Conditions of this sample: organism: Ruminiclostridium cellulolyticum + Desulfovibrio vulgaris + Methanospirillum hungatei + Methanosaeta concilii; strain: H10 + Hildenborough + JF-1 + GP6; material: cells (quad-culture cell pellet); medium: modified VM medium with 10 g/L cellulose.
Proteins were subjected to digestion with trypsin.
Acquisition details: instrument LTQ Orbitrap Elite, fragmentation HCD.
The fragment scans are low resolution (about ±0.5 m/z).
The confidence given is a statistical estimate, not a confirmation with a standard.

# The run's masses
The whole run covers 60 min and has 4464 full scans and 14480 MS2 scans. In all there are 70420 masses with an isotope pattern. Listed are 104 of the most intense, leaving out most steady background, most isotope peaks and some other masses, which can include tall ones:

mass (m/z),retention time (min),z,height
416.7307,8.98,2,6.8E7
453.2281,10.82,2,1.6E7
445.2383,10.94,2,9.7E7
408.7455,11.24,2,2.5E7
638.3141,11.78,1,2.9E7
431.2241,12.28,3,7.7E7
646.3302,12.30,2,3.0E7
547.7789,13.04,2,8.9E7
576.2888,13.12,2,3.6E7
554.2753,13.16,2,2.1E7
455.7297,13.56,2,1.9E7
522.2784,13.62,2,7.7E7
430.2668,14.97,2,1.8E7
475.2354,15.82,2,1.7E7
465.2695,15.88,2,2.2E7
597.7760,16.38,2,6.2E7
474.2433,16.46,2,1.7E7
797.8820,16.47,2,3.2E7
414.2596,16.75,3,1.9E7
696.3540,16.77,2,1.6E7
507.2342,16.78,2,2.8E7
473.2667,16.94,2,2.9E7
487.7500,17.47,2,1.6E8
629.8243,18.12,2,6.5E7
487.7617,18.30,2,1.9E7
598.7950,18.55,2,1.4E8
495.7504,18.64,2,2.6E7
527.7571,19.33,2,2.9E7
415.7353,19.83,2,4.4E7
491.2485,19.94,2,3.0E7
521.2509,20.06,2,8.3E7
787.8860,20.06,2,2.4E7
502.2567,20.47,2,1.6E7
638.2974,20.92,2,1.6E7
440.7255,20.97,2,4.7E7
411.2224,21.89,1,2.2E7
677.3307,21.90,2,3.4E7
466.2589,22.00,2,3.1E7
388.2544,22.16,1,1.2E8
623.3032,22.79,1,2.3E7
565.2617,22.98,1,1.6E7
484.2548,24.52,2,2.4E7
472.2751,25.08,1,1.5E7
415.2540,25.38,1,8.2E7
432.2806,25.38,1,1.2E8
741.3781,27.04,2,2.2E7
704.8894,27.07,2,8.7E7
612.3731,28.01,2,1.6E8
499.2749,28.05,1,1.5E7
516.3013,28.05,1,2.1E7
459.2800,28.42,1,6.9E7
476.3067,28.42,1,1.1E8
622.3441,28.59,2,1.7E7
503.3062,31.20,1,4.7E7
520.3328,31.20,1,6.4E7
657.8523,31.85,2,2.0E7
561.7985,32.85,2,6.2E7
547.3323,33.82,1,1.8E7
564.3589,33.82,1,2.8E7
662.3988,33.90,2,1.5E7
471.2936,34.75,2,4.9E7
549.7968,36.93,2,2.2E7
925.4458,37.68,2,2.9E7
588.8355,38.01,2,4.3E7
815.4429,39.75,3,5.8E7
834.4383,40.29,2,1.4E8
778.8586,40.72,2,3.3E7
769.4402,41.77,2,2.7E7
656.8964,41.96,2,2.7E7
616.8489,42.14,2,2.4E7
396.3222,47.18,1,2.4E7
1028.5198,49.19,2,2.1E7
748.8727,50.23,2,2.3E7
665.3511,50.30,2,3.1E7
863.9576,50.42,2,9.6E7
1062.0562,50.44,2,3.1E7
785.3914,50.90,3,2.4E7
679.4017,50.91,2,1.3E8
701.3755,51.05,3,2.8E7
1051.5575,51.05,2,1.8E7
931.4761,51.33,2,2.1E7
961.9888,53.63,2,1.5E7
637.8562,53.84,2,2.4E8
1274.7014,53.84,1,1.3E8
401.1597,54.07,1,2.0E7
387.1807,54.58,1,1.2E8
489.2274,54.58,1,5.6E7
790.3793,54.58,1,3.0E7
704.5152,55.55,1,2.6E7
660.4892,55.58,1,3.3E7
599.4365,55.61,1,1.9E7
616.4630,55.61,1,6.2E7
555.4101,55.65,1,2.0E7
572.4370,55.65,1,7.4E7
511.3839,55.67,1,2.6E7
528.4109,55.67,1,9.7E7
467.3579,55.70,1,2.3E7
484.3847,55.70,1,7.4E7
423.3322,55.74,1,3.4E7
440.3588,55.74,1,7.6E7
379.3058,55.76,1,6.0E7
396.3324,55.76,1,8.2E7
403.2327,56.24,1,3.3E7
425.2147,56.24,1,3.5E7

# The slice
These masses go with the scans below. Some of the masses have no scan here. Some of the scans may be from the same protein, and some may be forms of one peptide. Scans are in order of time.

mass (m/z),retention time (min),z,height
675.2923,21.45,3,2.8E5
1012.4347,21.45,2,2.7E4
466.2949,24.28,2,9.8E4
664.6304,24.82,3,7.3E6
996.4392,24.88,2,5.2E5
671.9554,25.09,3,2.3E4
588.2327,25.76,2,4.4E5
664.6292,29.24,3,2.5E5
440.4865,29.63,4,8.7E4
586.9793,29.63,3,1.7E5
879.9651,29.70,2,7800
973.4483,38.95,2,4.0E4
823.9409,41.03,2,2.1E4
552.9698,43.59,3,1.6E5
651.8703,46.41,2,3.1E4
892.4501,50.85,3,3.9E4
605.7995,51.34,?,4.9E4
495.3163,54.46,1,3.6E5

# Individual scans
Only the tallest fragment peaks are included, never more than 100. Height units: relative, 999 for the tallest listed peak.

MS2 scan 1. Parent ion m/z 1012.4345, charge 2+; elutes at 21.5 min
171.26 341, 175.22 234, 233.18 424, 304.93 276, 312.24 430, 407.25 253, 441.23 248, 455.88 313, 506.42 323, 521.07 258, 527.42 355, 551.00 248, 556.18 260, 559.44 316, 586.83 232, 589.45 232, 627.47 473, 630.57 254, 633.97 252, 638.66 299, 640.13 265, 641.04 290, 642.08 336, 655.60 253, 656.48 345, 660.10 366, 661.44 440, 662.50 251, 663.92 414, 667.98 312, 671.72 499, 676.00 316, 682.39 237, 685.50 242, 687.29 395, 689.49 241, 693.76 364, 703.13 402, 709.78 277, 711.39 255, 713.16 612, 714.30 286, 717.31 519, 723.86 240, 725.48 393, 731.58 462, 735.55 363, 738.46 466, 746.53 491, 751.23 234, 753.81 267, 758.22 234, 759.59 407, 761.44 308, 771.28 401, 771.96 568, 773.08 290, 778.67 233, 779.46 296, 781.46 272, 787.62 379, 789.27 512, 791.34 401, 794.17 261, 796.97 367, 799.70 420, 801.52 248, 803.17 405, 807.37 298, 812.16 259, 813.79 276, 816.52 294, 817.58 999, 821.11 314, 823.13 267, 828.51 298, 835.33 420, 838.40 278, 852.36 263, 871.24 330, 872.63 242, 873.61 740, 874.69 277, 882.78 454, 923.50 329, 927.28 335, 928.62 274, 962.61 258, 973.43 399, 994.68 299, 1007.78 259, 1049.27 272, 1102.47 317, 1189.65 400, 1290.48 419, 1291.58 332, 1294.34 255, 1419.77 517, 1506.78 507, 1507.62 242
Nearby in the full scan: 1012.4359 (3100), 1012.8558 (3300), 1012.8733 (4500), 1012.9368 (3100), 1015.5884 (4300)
Identified fragments:
m/z 175.22: y1
m/z 233.18: a2
m/z 312.24: y2
m/z 441.23: y3
m/z 556.18: y4
m/z 627.47: y5
m/z 753.81: y12^2
m/z 807.37: a7
m/z 828.51: y6-NH3
m/z 835.33: b7
m/z 882.78: y14^2
m/z 973.43: y7
m/z 1102.47: y8
m/z 1189.65: y9
m/z 1290.48: y10
m/z 1291.58: y10+i
m/z 1419.77: y11
m/z 1506.78: y12
m/z 1507.62: y12+i
Best match: FIEQSETSEQW(diox)ADEHR [0.85]; another sequence or form [0.15]

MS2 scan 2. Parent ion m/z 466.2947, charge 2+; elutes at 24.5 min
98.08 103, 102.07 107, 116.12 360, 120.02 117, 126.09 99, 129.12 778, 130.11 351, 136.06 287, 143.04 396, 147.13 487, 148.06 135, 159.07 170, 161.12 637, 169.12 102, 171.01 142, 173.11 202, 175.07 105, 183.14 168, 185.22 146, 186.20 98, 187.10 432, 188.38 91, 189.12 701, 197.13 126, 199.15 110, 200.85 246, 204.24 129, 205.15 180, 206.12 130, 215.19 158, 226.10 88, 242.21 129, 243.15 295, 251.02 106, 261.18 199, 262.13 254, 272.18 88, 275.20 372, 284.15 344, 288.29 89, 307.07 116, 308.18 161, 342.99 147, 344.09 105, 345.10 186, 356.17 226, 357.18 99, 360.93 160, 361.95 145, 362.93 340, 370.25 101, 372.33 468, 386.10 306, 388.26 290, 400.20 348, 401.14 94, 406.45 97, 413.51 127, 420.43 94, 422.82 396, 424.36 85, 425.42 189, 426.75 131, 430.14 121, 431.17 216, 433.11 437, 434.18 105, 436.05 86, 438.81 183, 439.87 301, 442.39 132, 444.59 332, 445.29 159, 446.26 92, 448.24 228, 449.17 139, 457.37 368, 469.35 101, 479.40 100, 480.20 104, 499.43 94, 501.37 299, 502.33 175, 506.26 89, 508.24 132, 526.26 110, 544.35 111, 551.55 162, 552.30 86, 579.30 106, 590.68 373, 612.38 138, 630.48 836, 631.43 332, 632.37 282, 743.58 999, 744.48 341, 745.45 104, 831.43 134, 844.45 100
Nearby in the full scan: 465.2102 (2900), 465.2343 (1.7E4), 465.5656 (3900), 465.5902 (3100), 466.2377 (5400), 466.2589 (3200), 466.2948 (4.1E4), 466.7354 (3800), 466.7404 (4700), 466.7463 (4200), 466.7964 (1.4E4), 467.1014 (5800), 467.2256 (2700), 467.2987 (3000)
Identified fragments:
m/z 129.12: y1-H2O
m/z 147.13: y1
m/z 187.10: a2
m/z 197.13: b2-H2O
m/z 215.19: b2
m/z 275.20: y2
m/z 370.25: y3-H2O
m/z 388.26: y3
m/z 526.26: b5-H2O
m/z 544.35: b5
Best match: LTELSLKK [0.90]

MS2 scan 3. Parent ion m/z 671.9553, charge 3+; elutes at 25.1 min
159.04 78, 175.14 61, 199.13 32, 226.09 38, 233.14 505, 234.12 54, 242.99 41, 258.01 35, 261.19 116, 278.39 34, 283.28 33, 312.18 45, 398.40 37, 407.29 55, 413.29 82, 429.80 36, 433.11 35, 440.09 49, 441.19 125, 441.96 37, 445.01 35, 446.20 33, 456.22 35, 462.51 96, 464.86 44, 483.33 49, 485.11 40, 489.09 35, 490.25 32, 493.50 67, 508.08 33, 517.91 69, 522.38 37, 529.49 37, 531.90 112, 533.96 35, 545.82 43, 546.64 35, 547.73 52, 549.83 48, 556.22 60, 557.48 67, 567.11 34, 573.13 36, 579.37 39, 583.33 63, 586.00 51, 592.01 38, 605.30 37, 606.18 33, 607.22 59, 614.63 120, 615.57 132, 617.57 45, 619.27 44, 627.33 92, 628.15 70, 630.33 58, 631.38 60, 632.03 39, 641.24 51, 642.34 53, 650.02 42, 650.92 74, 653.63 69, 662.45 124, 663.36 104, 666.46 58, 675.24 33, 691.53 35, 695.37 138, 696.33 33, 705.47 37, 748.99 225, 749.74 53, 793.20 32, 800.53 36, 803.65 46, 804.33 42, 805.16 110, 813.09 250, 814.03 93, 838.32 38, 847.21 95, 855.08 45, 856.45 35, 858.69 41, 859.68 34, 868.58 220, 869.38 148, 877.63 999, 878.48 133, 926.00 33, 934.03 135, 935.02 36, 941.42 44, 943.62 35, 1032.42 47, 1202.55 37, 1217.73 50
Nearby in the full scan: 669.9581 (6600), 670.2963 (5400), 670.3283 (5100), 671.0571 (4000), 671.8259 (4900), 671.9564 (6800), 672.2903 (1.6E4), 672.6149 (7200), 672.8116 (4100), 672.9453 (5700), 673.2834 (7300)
Compared with scan 1, this peptide measures about 10.01 Da lighter. Recurring here: scan 1's y1, y2, y3, y4 and y5. Shifted by that mass, divided by the ion's charge: that scan's y12^2 to 748.99, y14^2 to 877.63.
Identified fragments:
m/z 159.04: immonium W
m/z 175.14: y1
m/z 233.14: a2
m/z 261.19: b2
m/z 312.18: y2
m/z 441.19: y3
m/z 556.22: y4
m/z 605.30: b5
m/z 627.33: y5
m/z 748.99: y12^2
m/z 813.09: y13^2
m/z 868.58: y14-H2O^2
m/z 877.63: y14^2
m/z 934.03: y15^2
m/z 941.42: y7
Best match: FIEQSETSEQWADEHR plus a sodium ion in place of a proton (+21.982 Da), site not determined [0.90]

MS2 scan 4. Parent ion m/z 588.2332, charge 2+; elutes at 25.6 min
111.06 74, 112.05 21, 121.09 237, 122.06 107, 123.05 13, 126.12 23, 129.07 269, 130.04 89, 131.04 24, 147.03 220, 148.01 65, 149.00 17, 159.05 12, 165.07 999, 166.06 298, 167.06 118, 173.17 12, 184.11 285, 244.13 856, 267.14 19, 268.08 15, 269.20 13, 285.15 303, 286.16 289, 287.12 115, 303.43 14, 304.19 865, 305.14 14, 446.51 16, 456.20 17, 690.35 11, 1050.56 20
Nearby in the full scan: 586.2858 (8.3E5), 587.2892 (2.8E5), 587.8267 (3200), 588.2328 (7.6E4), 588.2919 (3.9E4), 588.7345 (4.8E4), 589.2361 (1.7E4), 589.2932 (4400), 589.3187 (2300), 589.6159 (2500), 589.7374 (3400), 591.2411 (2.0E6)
Identified fragments: no ion series assigned
Best match: no peptide assigned

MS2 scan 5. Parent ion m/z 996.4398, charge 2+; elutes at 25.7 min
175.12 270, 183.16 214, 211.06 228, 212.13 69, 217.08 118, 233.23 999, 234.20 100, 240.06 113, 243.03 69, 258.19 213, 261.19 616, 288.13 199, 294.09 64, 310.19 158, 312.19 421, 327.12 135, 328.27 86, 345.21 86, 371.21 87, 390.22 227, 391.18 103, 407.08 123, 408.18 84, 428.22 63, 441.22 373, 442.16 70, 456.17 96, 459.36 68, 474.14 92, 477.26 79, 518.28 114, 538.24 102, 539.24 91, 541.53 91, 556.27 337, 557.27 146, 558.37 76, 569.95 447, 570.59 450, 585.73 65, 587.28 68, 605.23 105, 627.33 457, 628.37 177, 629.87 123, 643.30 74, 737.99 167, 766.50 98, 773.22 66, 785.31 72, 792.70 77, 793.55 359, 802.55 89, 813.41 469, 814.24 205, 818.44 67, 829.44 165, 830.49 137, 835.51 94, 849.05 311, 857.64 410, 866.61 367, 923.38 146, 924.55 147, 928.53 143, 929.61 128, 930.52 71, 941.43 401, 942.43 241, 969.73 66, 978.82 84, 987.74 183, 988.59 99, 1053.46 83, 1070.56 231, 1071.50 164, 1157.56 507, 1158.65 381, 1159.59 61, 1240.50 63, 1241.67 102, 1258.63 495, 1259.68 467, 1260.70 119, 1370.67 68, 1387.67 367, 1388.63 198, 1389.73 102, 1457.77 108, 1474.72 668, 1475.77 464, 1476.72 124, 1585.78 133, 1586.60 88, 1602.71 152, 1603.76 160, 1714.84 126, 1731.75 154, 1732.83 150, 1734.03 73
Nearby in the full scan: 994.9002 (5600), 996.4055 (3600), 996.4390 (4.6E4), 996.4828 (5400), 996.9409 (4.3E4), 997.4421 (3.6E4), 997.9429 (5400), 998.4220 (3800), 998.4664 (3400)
Against scan 3, the neutral mass is about 21.98 Da lighter. Recurring here: scan 3's b2, b5, y1, y2, y3, y4, y5 and y7. Moved by the same mass, divided by the ion's charge: that scan's y12^2 to 737.99, y14^2 to 866.61.
Identified fragments:
m/z 175.12: y1
m/z 233.23: a2
m/z 261.19: b2
m/z 294.09: y2-H2O
m/z 312.19: y2
m/z 390.22: b3
m/z 441.22: y3
m/z 442.16: y3+i
m/z 518.28: b4
m/z 538.24: y4-H2O
m/z 556.27: y4
m/z 557.27: y4+i
m/z 587.28: b5-H2O
m/z 605.23: b5
m/z 627.33: y5
m/z 628.37: y5+i
m/z 629.87: y10^2
m/z 737.99: y12^2
m/z 813.41: y6
m/z 814.24: y6+i
m/z 818.44: b7-NH3
m/z 835.51: b7
m/z 866.61: y14^2
m/z 923.38: y7-H2O or y15^2
m/z 941.43: y7
m/z 942.43: y7+i
m/z 987.74: p-H2O^2
m/z 1053.46: y8-NH3
m/z 1070.56: y8
m/z 1071.50: y8+i
m/z 1157.56: y9
m/z 1158.65: y9+i
m/z 1240.50: y10-H2O
m/z 1258.63: y10
m/z 1259.68: y10+i
m/z 1370.67: y11-NH3
m/z 1387.67: y11
m/z 1388.63: y11+i
m/z 1474.72: y12
m/z 1475.77: y12+i
m/z 1602.71: y13
m/z 1603.76: y13+i
m/z 1731.75: y14
m/z 1732.83: y14+i
Best match: FIEQSETSEQWADEHR [0.99]

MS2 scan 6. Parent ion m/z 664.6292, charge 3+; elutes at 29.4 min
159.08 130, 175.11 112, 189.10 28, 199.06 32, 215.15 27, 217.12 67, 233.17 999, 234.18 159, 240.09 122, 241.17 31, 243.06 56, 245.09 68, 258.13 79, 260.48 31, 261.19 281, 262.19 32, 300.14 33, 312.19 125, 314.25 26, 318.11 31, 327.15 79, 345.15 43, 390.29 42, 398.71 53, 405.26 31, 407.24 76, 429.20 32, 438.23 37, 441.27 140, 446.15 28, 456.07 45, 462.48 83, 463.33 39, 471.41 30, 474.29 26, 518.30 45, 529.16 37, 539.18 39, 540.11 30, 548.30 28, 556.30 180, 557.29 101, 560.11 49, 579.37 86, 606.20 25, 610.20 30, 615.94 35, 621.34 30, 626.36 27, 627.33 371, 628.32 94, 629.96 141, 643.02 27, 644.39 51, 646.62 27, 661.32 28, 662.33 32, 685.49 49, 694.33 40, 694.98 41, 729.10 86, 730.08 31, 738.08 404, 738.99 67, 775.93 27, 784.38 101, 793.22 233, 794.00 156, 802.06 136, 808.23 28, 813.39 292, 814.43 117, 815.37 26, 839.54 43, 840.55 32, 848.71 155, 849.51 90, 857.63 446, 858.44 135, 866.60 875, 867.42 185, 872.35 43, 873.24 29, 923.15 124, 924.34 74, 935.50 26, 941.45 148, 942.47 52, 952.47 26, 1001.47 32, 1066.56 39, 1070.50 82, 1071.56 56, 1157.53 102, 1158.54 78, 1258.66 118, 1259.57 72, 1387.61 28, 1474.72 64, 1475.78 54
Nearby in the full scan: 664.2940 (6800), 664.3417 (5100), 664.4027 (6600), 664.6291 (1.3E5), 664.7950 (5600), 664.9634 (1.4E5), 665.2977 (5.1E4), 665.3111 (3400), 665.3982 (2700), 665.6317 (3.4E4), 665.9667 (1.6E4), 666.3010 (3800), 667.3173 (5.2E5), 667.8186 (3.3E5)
Same neutral mass as scan 5, in a different charge state, but 4 min later. Shared peaks include that scan's y8, y9, y10, y10^2, y11, y12, y12^2 and y14^2.
Identified fragments:
m/z 159.08: immonium W
m/z 175.11: y1
m/z 233.17: a2
m/z 261.19: b2
m/z 312.19: y2
m/z 390.29: b3
m/z 407.24: y6^2
m/z 441.27: y3
m/z 518.30: b4
m/z 556.30: y4
m/z 579.37: y9^2
m/z 627.33: y5
m/z 628.32: y5+i
m/z 629.96: y10^2
m/z 694.33: y11^2
m/z 738.08: y12^2
m/z 802.06: y13^2
m/z 813.39: y6
m/z 814.43: y6+i
m/z 857.63: y14-H2O^2
m/z 866.60: y14^2
m/z 923.15: y15^2
m/z 941.45: y7
m/z 942.47: y7+i
m/z 1070.50: y8
m/z 1071.56: y8+i
m/z 1157.53: y9
m/z 1158.54: y9+i
m/z 1258.66: y10
m/z 1259.57: y10+i
m/z 1387.61: y11
m/z 1474.72: y12
m/z 1475.78: y12+i
Best match: FIEQSETSEQWADEHR [0.99]

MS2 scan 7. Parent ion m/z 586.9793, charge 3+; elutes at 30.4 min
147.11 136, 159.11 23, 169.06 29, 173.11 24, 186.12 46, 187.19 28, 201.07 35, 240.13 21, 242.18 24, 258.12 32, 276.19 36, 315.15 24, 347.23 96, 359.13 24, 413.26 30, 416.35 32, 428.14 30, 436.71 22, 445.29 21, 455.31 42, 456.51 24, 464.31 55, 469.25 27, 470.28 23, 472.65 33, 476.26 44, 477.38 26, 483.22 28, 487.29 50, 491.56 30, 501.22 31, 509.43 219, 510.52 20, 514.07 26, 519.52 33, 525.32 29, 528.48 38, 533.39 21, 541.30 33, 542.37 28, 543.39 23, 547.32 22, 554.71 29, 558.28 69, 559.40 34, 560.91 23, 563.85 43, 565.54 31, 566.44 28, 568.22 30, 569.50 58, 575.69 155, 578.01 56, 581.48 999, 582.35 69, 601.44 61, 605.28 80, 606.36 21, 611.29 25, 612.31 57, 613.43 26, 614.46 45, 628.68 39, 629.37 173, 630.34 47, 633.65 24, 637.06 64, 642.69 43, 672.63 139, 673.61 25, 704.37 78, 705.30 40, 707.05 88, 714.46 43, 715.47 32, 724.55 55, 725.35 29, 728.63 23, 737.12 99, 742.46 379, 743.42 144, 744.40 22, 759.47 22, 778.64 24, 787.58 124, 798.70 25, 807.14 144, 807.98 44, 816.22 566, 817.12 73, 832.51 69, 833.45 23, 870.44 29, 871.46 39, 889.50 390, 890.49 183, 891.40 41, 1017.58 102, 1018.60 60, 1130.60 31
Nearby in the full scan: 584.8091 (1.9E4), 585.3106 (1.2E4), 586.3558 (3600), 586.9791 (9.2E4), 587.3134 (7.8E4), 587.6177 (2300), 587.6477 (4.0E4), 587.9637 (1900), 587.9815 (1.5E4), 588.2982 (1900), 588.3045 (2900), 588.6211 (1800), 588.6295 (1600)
Identified fragments:
m/z 147.11: y1
m/z 186.12: b2
m/z 276.19: y2
m/z 347.23: y3
m/z 416.35: b4
m/z 445.29: y8^2
m/z 464.31: b10^2
m/z 469.25: b5-H2O
m/z 476.26: y4
m/z 487.29: b5
m/z 509.43: y9^2
m/z 541.30: b6-NH3
m/z 558.28: b6
m/z 559.40: b6+i
m/z 605.28: y5
m/z 606.36: y5+i
m/z 612.31: b7-NH3
m/z 613.43: b7-NH3+i
m/z 629.37: b7
m/z 630.34: b7+i
m/z 672.63: y13^2
m/z 704.37: y6
m/z 705.30: y6+i
m/z 707.05: b14^2
m/z 737.12: y14^2
m/z 742.46: b8 or b15^2
m/z 787.58: y15^2
m/z 807.14: b16^2 or y16-H2O^2
m/z 816.22: y16^2
m/z 832.51: y7
m/z 833.45: y7+i
m/z 889.50: y8
m/z 890.49: y8+i
m/z 1017.58: y9
m/z 1018.60: y9+i
m/z 1130.60: y10
Best match: KGTEAAAIKGQVEEAEK [0.99]

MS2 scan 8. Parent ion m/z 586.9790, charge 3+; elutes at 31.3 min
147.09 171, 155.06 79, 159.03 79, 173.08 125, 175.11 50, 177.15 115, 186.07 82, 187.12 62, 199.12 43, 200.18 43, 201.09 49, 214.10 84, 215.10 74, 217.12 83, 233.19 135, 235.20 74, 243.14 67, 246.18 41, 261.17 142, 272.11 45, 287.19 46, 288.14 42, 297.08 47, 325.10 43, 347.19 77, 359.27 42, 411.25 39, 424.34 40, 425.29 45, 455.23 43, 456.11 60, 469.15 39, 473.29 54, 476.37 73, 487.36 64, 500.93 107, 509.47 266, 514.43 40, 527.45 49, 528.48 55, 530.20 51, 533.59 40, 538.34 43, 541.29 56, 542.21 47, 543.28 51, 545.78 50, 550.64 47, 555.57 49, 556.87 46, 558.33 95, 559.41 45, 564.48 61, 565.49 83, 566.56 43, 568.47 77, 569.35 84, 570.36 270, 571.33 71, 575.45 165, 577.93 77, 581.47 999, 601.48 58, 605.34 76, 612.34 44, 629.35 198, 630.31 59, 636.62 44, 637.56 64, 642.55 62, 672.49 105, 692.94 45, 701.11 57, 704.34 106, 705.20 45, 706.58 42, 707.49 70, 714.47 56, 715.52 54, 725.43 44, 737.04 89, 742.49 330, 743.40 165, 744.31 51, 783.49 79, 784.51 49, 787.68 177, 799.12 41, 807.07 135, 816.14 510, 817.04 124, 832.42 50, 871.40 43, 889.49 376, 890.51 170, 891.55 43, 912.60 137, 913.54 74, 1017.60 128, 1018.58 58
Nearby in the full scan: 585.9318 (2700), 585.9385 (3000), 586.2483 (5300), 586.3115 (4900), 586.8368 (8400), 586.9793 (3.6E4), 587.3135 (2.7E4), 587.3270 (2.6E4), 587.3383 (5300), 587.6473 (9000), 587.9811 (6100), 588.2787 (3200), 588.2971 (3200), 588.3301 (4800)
Same precursor as scan 7. Recurring here: scan 7's y7, y8, y9, y9^2, y13^2, y14^2, y15^2 and y16^2.
Identified fragments:
m/z 147.09: y1
m/z 186.07: b2
m/z 287.19: b3
m/z 347.19: y3
m/z 476.37: y4
m/z 487.36: b5
m/z 509.47: y9^2
m/z 541.29: b6-NH3
m/z 558.33: b6
m/z 559.41: b6+i
m/z 605.34: y5
m/z 612.34: b7-NH3
m/z 629.35: b7
m/z 630.31: b7+i
m/z 672.49: y13^2
m/z 704.34: y6
m/z 705.20: y6+i
m/z 737.04: y14^2
m/z 742.49: b8 or b15^2
m/z 787.68: y15^2
m/z 807.07: b16^2 or y16-H2O^2
m/z 816.14: y16^2
m/z 832.42: y7
m/z 889.49: y8
m/z 890.51: y8+i
m/z 1017.60: y9
m/z 1018.58: y9+i
Best match: KGTEAAAIKGQVEEAEK [0.99]

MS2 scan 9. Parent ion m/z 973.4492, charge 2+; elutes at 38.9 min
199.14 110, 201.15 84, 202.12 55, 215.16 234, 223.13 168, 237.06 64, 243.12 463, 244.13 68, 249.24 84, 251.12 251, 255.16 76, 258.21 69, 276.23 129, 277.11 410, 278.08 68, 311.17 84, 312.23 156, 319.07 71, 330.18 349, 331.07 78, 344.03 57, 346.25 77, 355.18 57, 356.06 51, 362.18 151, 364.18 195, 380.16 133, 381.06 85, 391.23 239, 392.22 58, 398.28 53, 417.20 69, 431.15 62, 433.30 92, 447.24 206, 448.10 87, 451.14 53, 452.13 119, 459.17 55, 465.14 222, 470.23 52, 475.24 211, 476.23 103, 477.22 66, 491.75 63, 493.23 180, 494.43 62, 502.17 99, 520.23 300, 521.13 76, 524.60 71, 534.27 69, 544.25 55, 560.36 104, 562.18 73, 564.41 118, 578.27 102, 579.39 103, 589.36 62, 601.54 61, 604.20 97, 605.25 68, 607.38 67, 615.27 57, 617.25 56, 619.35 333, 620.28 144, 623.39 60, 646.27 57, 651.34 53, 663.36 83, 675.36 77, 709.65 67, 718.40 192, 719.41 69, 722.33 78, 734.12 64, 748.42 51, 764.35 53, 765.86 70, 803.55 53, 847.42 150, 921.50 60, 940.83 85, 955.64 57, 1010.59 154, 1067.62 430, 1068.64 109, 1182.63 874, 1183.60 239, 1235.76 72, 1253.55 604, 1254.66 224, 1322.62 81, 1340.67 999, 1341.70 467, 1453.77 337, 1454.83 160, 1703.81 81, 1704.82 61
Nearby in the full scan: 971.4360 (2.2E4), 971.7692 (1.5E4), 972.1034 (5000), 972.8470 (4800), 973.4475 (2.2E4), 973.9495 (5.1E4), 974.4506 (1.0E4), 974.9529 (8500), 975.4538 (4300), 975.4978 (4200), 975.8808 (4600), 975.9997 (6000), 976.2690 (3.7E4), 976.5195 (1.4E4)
Identified fragments:
m/z 215.16: a2
m/z 243.12: b2
m/z 258.21: y2-H2O
m/z 276.23: y2
m/z 312.23: b3-H2O
m/z 330.18: b3
m/z 391.23: y3
m/z 392.22: y3+i
m/z 475.24: b4-H2O
m/z 493.23: b4
m/z 502.17: y4-H2O
m/z 520.23: y4
m/z 521.13: y4+i
m/z 534.27: y9^2
m/z 578.27: a5
m/z 589.36: b5-NH3
m/z 619.35: y5
m/z 620.28: y5+i
m/z 675.36: b6-H2O
m/z 718.40: y6
m/z 719.41: y6+i
m/z 764.35: b7
m/z 847.42: y7
m/z 1010.59: y8
m/z 1067.62: y9
m/z 1068.64: y9+i
m/z 1182.63: y10
m/z 1183.60: y10+i
m/z 1253.55: y11
m/z 1254.66: y11+i
m/z 1322.62: y12-H2O
m/z 1340.67: y12
m/z 1341.70: y12+i
m/z 1453.77: y13
m/z 1454.83: y13+i
m/z 1703.81: y15
m/z 1704.82: y15+i
Best match: LESYLSAN(deam)GYEVVEDEK [0.99]

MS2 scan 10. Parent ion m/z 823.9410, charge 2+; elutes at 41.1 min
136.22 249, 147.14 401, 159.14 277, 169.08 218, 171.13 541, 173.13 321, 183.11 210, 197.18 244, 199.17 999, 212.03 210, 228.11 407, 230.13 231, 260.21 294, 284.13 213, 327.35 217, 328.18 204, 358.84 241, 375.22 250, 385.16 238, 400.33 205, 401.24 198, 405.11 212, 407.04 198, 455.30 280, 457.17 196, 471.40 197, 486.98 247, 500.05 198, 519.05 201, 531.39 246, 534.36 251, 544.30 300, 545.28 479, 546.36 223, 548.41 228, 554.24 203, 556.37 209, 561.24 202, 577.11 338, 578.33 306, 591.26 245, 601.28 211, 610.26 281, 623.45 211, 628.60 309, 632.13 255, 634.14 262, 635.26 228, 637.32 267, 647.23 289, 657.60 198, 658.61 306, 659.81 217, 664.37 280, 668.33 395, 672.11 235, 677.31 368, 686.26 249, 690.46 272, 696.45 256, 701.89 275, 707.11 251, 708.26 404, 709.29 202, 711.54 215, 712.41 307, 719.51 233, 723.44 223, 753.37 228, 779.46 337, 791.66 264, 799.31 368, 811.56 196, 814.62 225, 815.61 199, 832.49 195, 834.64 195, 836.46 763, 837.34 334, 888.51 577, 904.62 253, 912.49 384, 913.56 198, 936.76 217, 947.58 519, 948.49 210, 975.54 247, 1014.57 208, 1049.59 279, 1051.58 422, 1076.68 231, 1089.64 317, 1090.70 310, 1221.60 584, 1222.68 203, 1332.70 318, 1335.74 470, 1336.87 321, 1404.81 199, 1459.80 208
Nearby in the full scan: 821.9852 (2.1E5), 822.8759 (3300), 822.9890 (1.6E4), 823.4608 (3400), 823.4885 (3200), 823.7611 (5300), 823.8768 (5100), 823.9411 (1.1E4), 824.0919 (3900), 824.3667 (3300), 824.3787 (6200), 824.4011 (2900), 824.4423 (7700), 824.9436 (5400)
Identified fragments:
m/z 136.22: immonium Y
m/z 147.14: y1
m/z 171.13: a2
m/z 199.17: b2
m/z 260.21: y2
m/z 375.22: y3
m/z 455.30: a5
m/z 545.28: y5
m/z 546.36: y5+i
m/z 668.33: y13^2
m/z 712.41: b7
m/z 779.46: y7
m/z 811.56: b8
m/z 836.46: y8
m/z 837.34: y8+i
m/z 1049.59: y10
m/z 1221.60: y12
m/z 1222.68: y12+i
m/z 1335.74: y13
m/z 1336.87: y13+i
Best match: VVINGDNVGAYGLDIK [0.99]

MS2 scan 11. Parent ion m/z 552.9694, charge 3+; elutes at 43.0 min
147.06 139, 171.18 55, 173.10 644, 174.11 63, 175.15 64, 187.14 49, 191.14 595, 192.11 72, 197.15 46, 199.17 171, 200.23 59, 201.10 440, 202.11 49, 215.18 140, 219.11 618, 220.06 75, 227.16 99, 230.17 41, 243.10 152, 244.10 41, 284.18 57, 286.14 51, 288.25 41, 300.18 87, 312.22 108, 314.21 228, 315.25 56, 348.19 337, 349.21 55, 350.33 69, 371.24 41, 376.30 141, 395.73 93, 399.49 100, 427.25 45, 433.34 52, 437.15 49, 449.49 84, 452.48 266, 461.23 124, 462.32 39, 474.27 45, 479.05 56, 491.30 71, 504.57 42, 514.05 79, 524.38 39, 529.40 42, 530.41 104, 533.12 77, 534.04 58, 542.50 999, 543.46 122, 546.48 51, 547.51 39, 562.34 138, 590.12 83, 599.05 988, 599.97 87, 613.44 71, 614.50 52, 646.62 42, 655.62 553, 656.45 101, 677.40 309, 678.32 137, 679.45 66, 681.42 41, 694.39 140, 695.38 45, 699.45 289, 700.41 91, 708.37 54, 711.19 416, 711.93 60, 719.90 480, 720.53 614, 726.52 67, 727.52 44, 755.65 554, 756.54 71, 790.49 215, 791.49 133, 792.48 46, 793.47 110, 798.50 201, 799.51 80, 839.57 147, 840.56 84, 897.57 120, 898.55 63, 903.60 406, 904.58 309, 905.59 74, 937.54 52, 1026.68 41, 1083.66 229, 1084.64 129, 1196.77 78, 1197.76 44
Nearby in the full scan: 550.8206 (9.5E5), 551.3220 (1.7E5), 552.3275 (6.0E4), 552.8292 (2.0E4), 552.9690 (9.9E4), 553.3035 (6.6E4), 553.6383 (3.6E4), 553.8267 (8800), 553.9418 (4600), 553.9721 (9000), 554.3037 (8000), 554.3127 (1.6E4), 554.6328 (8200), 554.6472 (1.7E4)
Identified fragments:
m/z 147.06: y1
m/z 191.14: a2
m/z 201.10: b2-H2O
m/z 219.11: b2
m/z 300.18: y8^3
m/z 348.19: b3
m/z 376.30: y3
m/z 433.34: a4
m/z 449.49: y8^2
m/z 461.23: b4
m/z 462.32: b4+i
m/z 491.30: y4
m/z 514.05: y9^2
m/z 542.50: y10^2
m/z 562.34: y5
m/z 590.12: y11-H2O^2
m/z 599.05: y11^2
m/z 613.44: b6-H2O
m/z 655.62: y12^2
m/z 681.42: y6-H2O
m/z 699.45: y6
m/z 700.41: y6+i
m/z 719.90: y13^2
m/z 755.65: y14^2
m/z 798.50: y7
m/z 799.51: y7+i
m/z 897.57: y8
m/z 898.55: y8+i
m/z 1026.68: y9
m/z 1083.66: y10
m/z 1084.64: y10+i
m/z 1196.77: y11
m/z 1197.76: y11+i
Best match: FAELLGEVVHADTKK [0.99]

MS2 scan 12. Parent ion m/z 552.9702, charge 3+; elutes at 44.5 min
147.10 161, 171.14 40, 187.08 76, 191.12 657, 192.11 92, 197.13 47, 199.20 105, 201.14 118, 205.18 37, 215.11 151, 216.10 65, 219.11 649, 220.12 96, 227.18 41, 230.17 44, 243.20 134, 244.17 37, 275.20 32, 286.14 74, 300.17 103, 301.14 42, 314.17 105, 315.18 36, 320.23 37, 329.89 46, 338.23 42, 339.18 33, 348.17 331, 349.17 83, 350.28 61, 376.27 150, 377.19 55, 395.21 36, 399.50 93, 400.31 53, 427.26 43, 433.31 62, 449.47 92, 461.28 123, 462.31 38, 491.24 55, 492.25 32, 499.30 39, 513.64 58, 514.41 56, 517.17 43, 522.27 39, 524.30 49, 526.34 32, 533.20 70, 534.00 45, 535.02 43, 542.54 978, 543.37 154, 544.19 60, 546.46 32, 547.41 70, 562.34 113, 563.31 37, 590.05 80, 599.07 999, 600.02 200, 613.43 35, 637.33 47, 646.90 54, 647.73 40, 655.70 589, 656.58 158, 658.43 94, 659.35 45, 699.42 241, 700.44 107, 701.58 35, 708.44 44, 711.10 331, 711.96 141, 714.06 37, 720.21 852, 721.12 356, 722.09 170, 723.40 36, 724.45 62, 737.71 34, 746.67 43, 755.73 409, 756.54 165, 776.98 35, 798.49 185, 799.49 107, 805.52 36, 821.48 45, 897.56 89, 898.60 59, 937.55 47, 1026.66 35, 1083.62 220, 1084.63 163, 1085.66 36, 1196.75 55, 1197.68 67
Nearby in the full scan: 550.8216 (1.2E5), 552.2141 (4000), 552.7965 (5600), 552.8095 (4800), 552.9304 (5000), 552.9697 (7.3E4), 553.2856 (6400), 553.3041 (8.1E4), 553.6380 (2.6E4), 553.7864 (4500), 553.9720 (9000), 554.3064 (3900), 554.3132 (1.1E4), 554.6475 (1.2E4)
Same precursor as scan 11. Recurring here: scan 11's y8^3, y9, y10, y10^2, y11, y11^2, y12^2 and y13^2.
Identified fragments:
m/z 147.10: y1
m/z 191.12: a2
m/z 201.14: b2-H2O
m/z 219.11: b2
m/z 275.20: y2
m/z 300.17: y8^3
m/z 320.23: a3
m/z 348.17: b3
m/z 376.27: y3
m/z 377.19: y3+i
m/z 449.47: y8^2
m/z 461.28: b4
m/z 462.31: b4+i
m/z 491.24: y4
m/z 542.54: y10^2
m/z 562.34: y5
m/z 563.31: y5+i
m/z 590.05: y11-H2O^2
m/z 599.07: y11^2
m/z 655.70: y12^2
m/z 699.42: y6
m/z 700.44: y6+i
m/z 711.10: y13-H2O^2
m/z 720.21: y13^2
m/z 755.73: y14^2 or b14^2
m/z 798.49: y7
m/z 799.49: y7+i
m/z 897.56: y8
m/z 898.60: y8+i
m/z 1026.66: y9
m/z 1083.62: y10
m/z 1084.63: y10+i
m/z 1196.75: y11
Best match: FAELLGEVVHADTKK [0.99]

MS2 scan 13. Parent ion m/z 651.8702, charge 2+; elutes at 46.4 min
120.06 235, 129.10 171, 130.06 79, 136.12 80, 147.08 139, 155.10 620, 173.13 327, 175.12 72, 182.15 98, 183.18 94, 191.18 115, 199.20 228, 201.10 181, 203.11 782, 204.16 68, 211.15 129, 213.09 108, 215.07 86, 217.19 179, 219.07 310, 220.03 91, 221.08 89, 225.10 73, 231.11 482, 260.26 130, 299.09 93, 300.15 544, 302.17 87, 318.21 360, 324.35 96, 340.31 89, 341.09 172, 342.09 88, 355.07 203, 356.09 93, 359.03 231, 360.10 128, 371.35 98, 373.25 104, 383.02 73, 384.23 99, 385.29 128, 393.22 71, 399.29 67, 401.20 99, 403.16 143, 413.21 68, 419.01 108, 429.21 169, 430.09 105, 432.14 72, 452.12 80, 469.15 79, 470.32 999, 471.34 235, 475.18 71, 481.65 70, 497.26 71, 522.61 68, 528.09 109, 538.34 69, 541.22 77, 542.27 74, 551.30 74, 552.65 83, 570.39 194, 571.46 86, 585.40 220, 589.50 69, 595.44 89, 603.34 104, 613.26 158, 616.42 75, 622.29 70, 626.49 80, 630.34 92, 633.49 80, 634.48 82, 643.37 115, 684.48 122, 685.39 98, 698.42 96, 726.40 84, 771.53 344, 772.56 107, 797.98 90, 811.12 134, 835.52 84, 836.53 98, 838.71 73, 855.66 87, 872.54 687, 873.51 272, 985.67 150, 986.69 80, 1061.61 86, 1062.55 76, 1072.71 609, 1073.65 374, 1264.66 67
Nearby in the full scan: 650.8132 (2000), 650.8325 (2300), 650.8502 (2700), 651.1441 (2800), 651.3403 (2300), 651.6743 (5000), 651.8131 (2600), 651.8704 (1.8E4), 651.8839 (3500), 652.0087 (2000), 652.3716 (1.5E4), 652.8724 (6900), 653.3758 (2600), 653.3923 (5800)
Identified fragments:
m/z 129.10: y1-H2O
m/z 147.08: y1
m/z 203.11: a2
m/z 213.09: b2-H2O
m/z 231.11: b2
m/z 260.26: y2
m/z 300.15: b3-H2O
m/z 318.21: b3
m/z 373.25: y3
m/z 413.21: b4-H2O
m/z 470.32: y4
m/z 471.34: y4+i
m/z 585.40: y5
m/z 684.48: y6
m/z 771.53: y7
m/z 772.56: y7+i
m/z 872.54: y8
m/z 873.51: y8+i
m/z 985.67: y9
m/z 986.69: y9+i
m/z 1072.71: y10
m/z 1073.65: y10+i
Best match: VMSITSVDPLIK [0.99]

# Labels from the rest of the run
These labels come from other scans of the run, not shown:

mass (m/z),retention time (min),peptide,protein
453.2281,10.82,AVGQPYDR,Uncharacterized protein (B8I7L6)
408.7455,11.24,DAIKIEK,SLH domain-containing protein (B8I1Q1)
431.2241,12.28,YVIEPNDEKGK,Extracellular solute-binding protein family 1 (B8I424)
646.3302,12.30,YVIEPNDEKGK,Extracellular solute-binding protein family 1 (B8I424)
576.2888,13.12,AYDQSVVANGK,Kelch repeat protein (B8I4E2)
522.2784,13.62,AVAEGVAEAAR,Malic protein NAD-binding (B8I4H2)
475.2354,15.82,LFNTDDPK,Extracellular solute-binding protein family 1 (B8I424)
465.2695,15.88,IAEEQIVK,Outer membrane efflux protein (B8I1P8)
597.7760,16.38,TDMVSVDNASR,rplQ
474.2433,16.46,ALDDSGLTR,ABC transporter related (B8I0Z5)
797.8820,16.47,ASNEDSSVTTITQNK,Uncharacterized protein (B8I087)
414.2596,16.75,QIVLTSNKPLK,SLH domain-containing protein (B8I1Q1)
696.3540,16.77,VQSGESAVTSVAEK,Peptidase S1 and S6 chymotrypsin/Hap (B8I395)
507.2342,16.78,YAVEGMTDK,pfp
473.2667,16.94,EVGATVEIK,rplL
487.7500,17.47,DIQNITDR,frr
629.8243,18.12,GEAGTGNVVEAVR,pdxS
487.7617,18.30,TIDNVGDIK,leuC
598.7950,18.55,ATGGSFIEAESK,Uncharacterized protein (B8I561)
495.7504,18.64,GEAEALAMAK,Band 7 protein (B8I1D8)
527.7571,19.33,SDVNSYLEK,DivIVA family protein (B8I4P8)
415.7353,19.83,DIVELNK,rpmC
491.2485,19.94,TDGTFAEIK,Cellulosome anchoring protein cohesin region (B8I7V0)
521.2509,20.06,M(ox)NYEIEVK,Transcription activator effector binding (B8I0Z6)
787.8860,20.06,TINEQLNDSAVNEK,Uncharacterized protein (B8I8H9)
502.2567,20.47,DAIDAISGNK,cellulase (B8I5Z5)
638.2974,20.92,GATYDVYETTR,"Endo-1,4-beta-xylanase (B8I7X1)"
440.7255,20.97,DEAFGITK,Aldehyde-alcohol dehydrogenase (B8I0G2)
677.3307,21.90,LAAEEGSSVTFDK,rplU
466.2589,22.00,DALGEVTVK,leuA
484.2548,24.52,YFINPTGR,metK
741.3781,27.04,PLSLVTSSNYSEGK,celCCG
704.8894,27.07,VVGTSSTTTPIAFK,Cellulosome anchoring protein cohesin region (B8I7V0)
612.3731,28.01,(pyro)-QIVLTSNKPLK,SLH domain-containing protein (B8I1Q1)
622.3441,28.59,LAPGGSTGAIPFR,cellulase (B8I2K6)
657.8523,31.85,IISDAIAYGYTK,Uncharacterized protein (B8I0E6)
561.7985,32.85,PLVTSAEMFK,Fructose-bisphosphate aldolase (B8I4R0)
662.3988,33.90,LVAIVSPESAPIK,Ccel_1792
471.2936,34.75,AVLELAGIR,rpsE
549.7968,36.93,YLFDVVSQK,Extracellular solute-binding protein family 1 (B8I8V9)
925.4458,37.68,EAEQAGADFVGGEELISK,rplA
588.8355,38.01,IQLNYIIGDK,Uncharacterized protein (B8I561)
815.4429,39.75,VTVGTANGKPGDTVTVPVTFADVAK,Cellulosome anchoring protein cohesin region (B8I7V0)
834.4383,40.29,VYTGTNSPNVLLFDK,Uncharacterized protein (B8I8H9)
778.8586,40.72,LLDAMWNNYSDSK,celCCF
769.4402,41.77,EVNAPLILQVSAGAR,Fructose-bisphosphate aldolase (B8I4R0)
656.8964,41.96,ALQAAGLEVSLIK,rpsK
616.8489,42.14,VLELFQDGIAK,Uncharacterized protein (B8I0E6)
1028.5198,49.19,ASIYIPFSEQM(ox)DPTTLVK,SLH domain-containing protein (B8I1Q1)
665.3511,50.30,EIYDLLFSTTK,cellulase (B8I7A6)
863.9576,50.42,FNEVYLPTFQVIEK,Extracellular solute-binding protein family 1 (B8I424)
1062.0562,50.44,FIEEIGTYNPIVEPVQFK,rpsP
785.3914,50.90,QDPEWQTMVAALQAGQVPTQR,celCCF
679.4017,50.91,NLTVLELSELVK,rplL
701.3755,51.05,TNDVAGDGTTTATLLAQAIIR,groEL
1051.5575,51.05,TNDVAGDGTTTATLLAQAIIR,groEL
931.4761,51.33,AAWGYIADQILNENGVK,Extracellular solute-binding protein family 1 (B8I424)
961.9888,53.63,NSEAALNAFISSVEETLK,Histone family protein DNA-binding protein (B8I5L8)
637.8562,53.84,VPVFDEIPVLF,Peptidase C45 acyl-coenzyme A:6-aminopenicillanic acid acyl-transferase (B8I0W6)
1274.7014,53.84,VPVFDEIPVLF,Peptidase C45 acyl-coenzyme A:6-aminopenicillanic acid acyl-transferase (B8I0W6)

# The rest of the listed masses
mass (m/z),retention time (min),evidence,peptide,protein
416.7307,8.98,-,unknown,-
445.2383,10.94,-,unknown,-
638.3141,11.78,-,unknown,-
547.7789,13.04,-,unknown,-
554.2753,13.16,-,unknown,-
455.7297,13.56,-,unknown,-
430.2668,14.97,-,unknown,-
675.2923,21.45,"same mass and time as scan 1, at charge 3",FIEQSETSEQW(diox)ADEHR,Rubrerythrin (B8I8P1)
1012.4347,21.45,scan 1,FIEQSETSEQW(diox)ADEHR,Rubrerythrin (B8I8P1)
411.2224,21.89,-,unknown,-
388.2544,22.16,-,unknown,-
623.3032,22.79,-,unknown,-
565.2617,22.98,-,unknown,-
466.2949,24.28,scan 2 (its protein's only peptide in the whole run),LTELSLKK,FlgN family protein (B8I4E1) (rests on one peptide)
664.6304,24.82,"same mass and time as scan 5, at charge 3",FIEQSETSEQWADEHR,Rubrerythrin (B8I8P1)
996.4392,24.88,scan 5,FIEQSETSEQWADEHR,Rubrerythrin (B8I8P1)
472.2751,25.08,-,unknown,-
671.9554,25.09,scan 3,"FIEQSETSEQWADEHR, carrying a sodium ion in place of a proton (+21.982 Da) at an undetermined site",Rubrerythrin (B8I8P1)
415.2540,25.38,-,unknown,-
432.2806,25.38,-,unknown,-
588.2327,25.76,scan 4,unknown,-
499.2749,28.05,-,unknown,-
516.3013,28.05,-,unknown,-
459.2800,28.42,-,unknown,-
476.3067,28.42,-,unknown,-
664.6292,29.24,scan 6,FIEQSETSEQWADEHR,Rubrerythrin (B8I8P1)
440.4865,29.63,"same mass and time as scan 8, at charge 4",KGTEAAAIKGQVEEAEK,Radical SAM domain protein (B8I9E7)
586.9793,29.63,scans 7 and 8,KGTEAAAIKGQVEEAEK,Radical SAM domain protein (B8I9E7)
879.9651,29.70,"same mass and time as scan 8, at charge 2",KGTEAAAIKGQVEEAEK,Radical SAM domain protein (B8I9E7)
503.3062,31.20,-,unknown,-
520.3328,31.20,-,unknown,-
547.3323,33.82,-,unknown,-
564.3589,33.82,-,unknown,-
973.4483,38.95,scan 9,LESYLSAN(deam)GYEVVEDEK,Radical SAM domain protein (B8I9E7)
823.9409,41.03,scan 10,VVINGDNVGAYGLDIK,Radical SAM domain protein (B8I9E7)
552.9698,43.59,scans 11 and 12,FAELLGEVVHADTKK,Rubrerythrin (B8I8P1)
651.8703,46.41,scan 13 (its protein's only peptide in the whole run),VMSITSVDPLIK,Polyprenol-phosphate-mannose--protein mannosyltransferase (B8I5L1) (rests on one peptide)
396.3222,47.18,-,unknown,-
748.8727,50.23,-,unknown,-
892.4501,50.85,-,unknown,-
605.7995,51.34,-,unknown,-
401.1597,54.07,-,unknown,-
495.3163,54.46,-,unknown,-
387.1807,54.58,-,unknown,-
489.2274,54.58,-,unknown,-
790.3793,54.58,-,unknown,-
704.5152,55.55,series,"likely an ethoxylated polymer, in a series with steps of C2H4O",-
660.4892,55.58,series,"likely an ethoxylated polymer, in a series with steps of C2H4O",-
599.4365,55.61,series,"likely an ethoxylated polymer, in a series with steps of C2H4O",-
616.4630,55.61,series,"likely an ethoxylated polymer, in a series with steps of C2H4O",-
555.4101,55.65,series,"likely an ethoxylated polymer, in a series with steps of C2H4O",-
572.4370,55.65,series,"likely an ethoxylated polymer, in a series with steps of C2H4O",-
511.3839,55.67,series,"likely an ethoxylated polymer, in a series with steps of C2H4O",-
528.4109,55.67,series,"likely an ethoxylated polymer, in a series with steps of C2H4O",-
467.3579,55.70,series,"likely an ethoxylated polymer, in a series with steps of C2H4O",-
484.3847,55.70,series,"likely an ethoxylated polymer, in a series with steps of C2H4O",-
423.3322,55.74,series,"likely an ethoxylated polymer, in a series with steps of C2H4O",-
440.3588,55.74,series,"likely an ethoxylated polymer, in a series with steps of C2H4O",-
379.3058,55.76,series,"likely an ethoxylated polymer, in a series with steps of C2H4O",-
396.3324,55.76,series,"likely an ethoxylated polymer, in a series with steps of C2H4O",-
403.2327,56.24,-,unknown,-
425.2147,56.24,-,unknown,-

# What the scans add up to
- Scans 1, 3, 5, 6, 11 and 12: 2 peptides of Rubrerythrin (Ccel_0902, B8I8P1). These scans cover residues 32-47 and 109-123 of its 181 residues.
- Scans 7, 8, 9 and 10: 3 peptides of Radical SAM domain protein (Ccel_1045, B8I9E7). These scans cover residues 23-39, 178-193 and 321-337 of its 416 residues.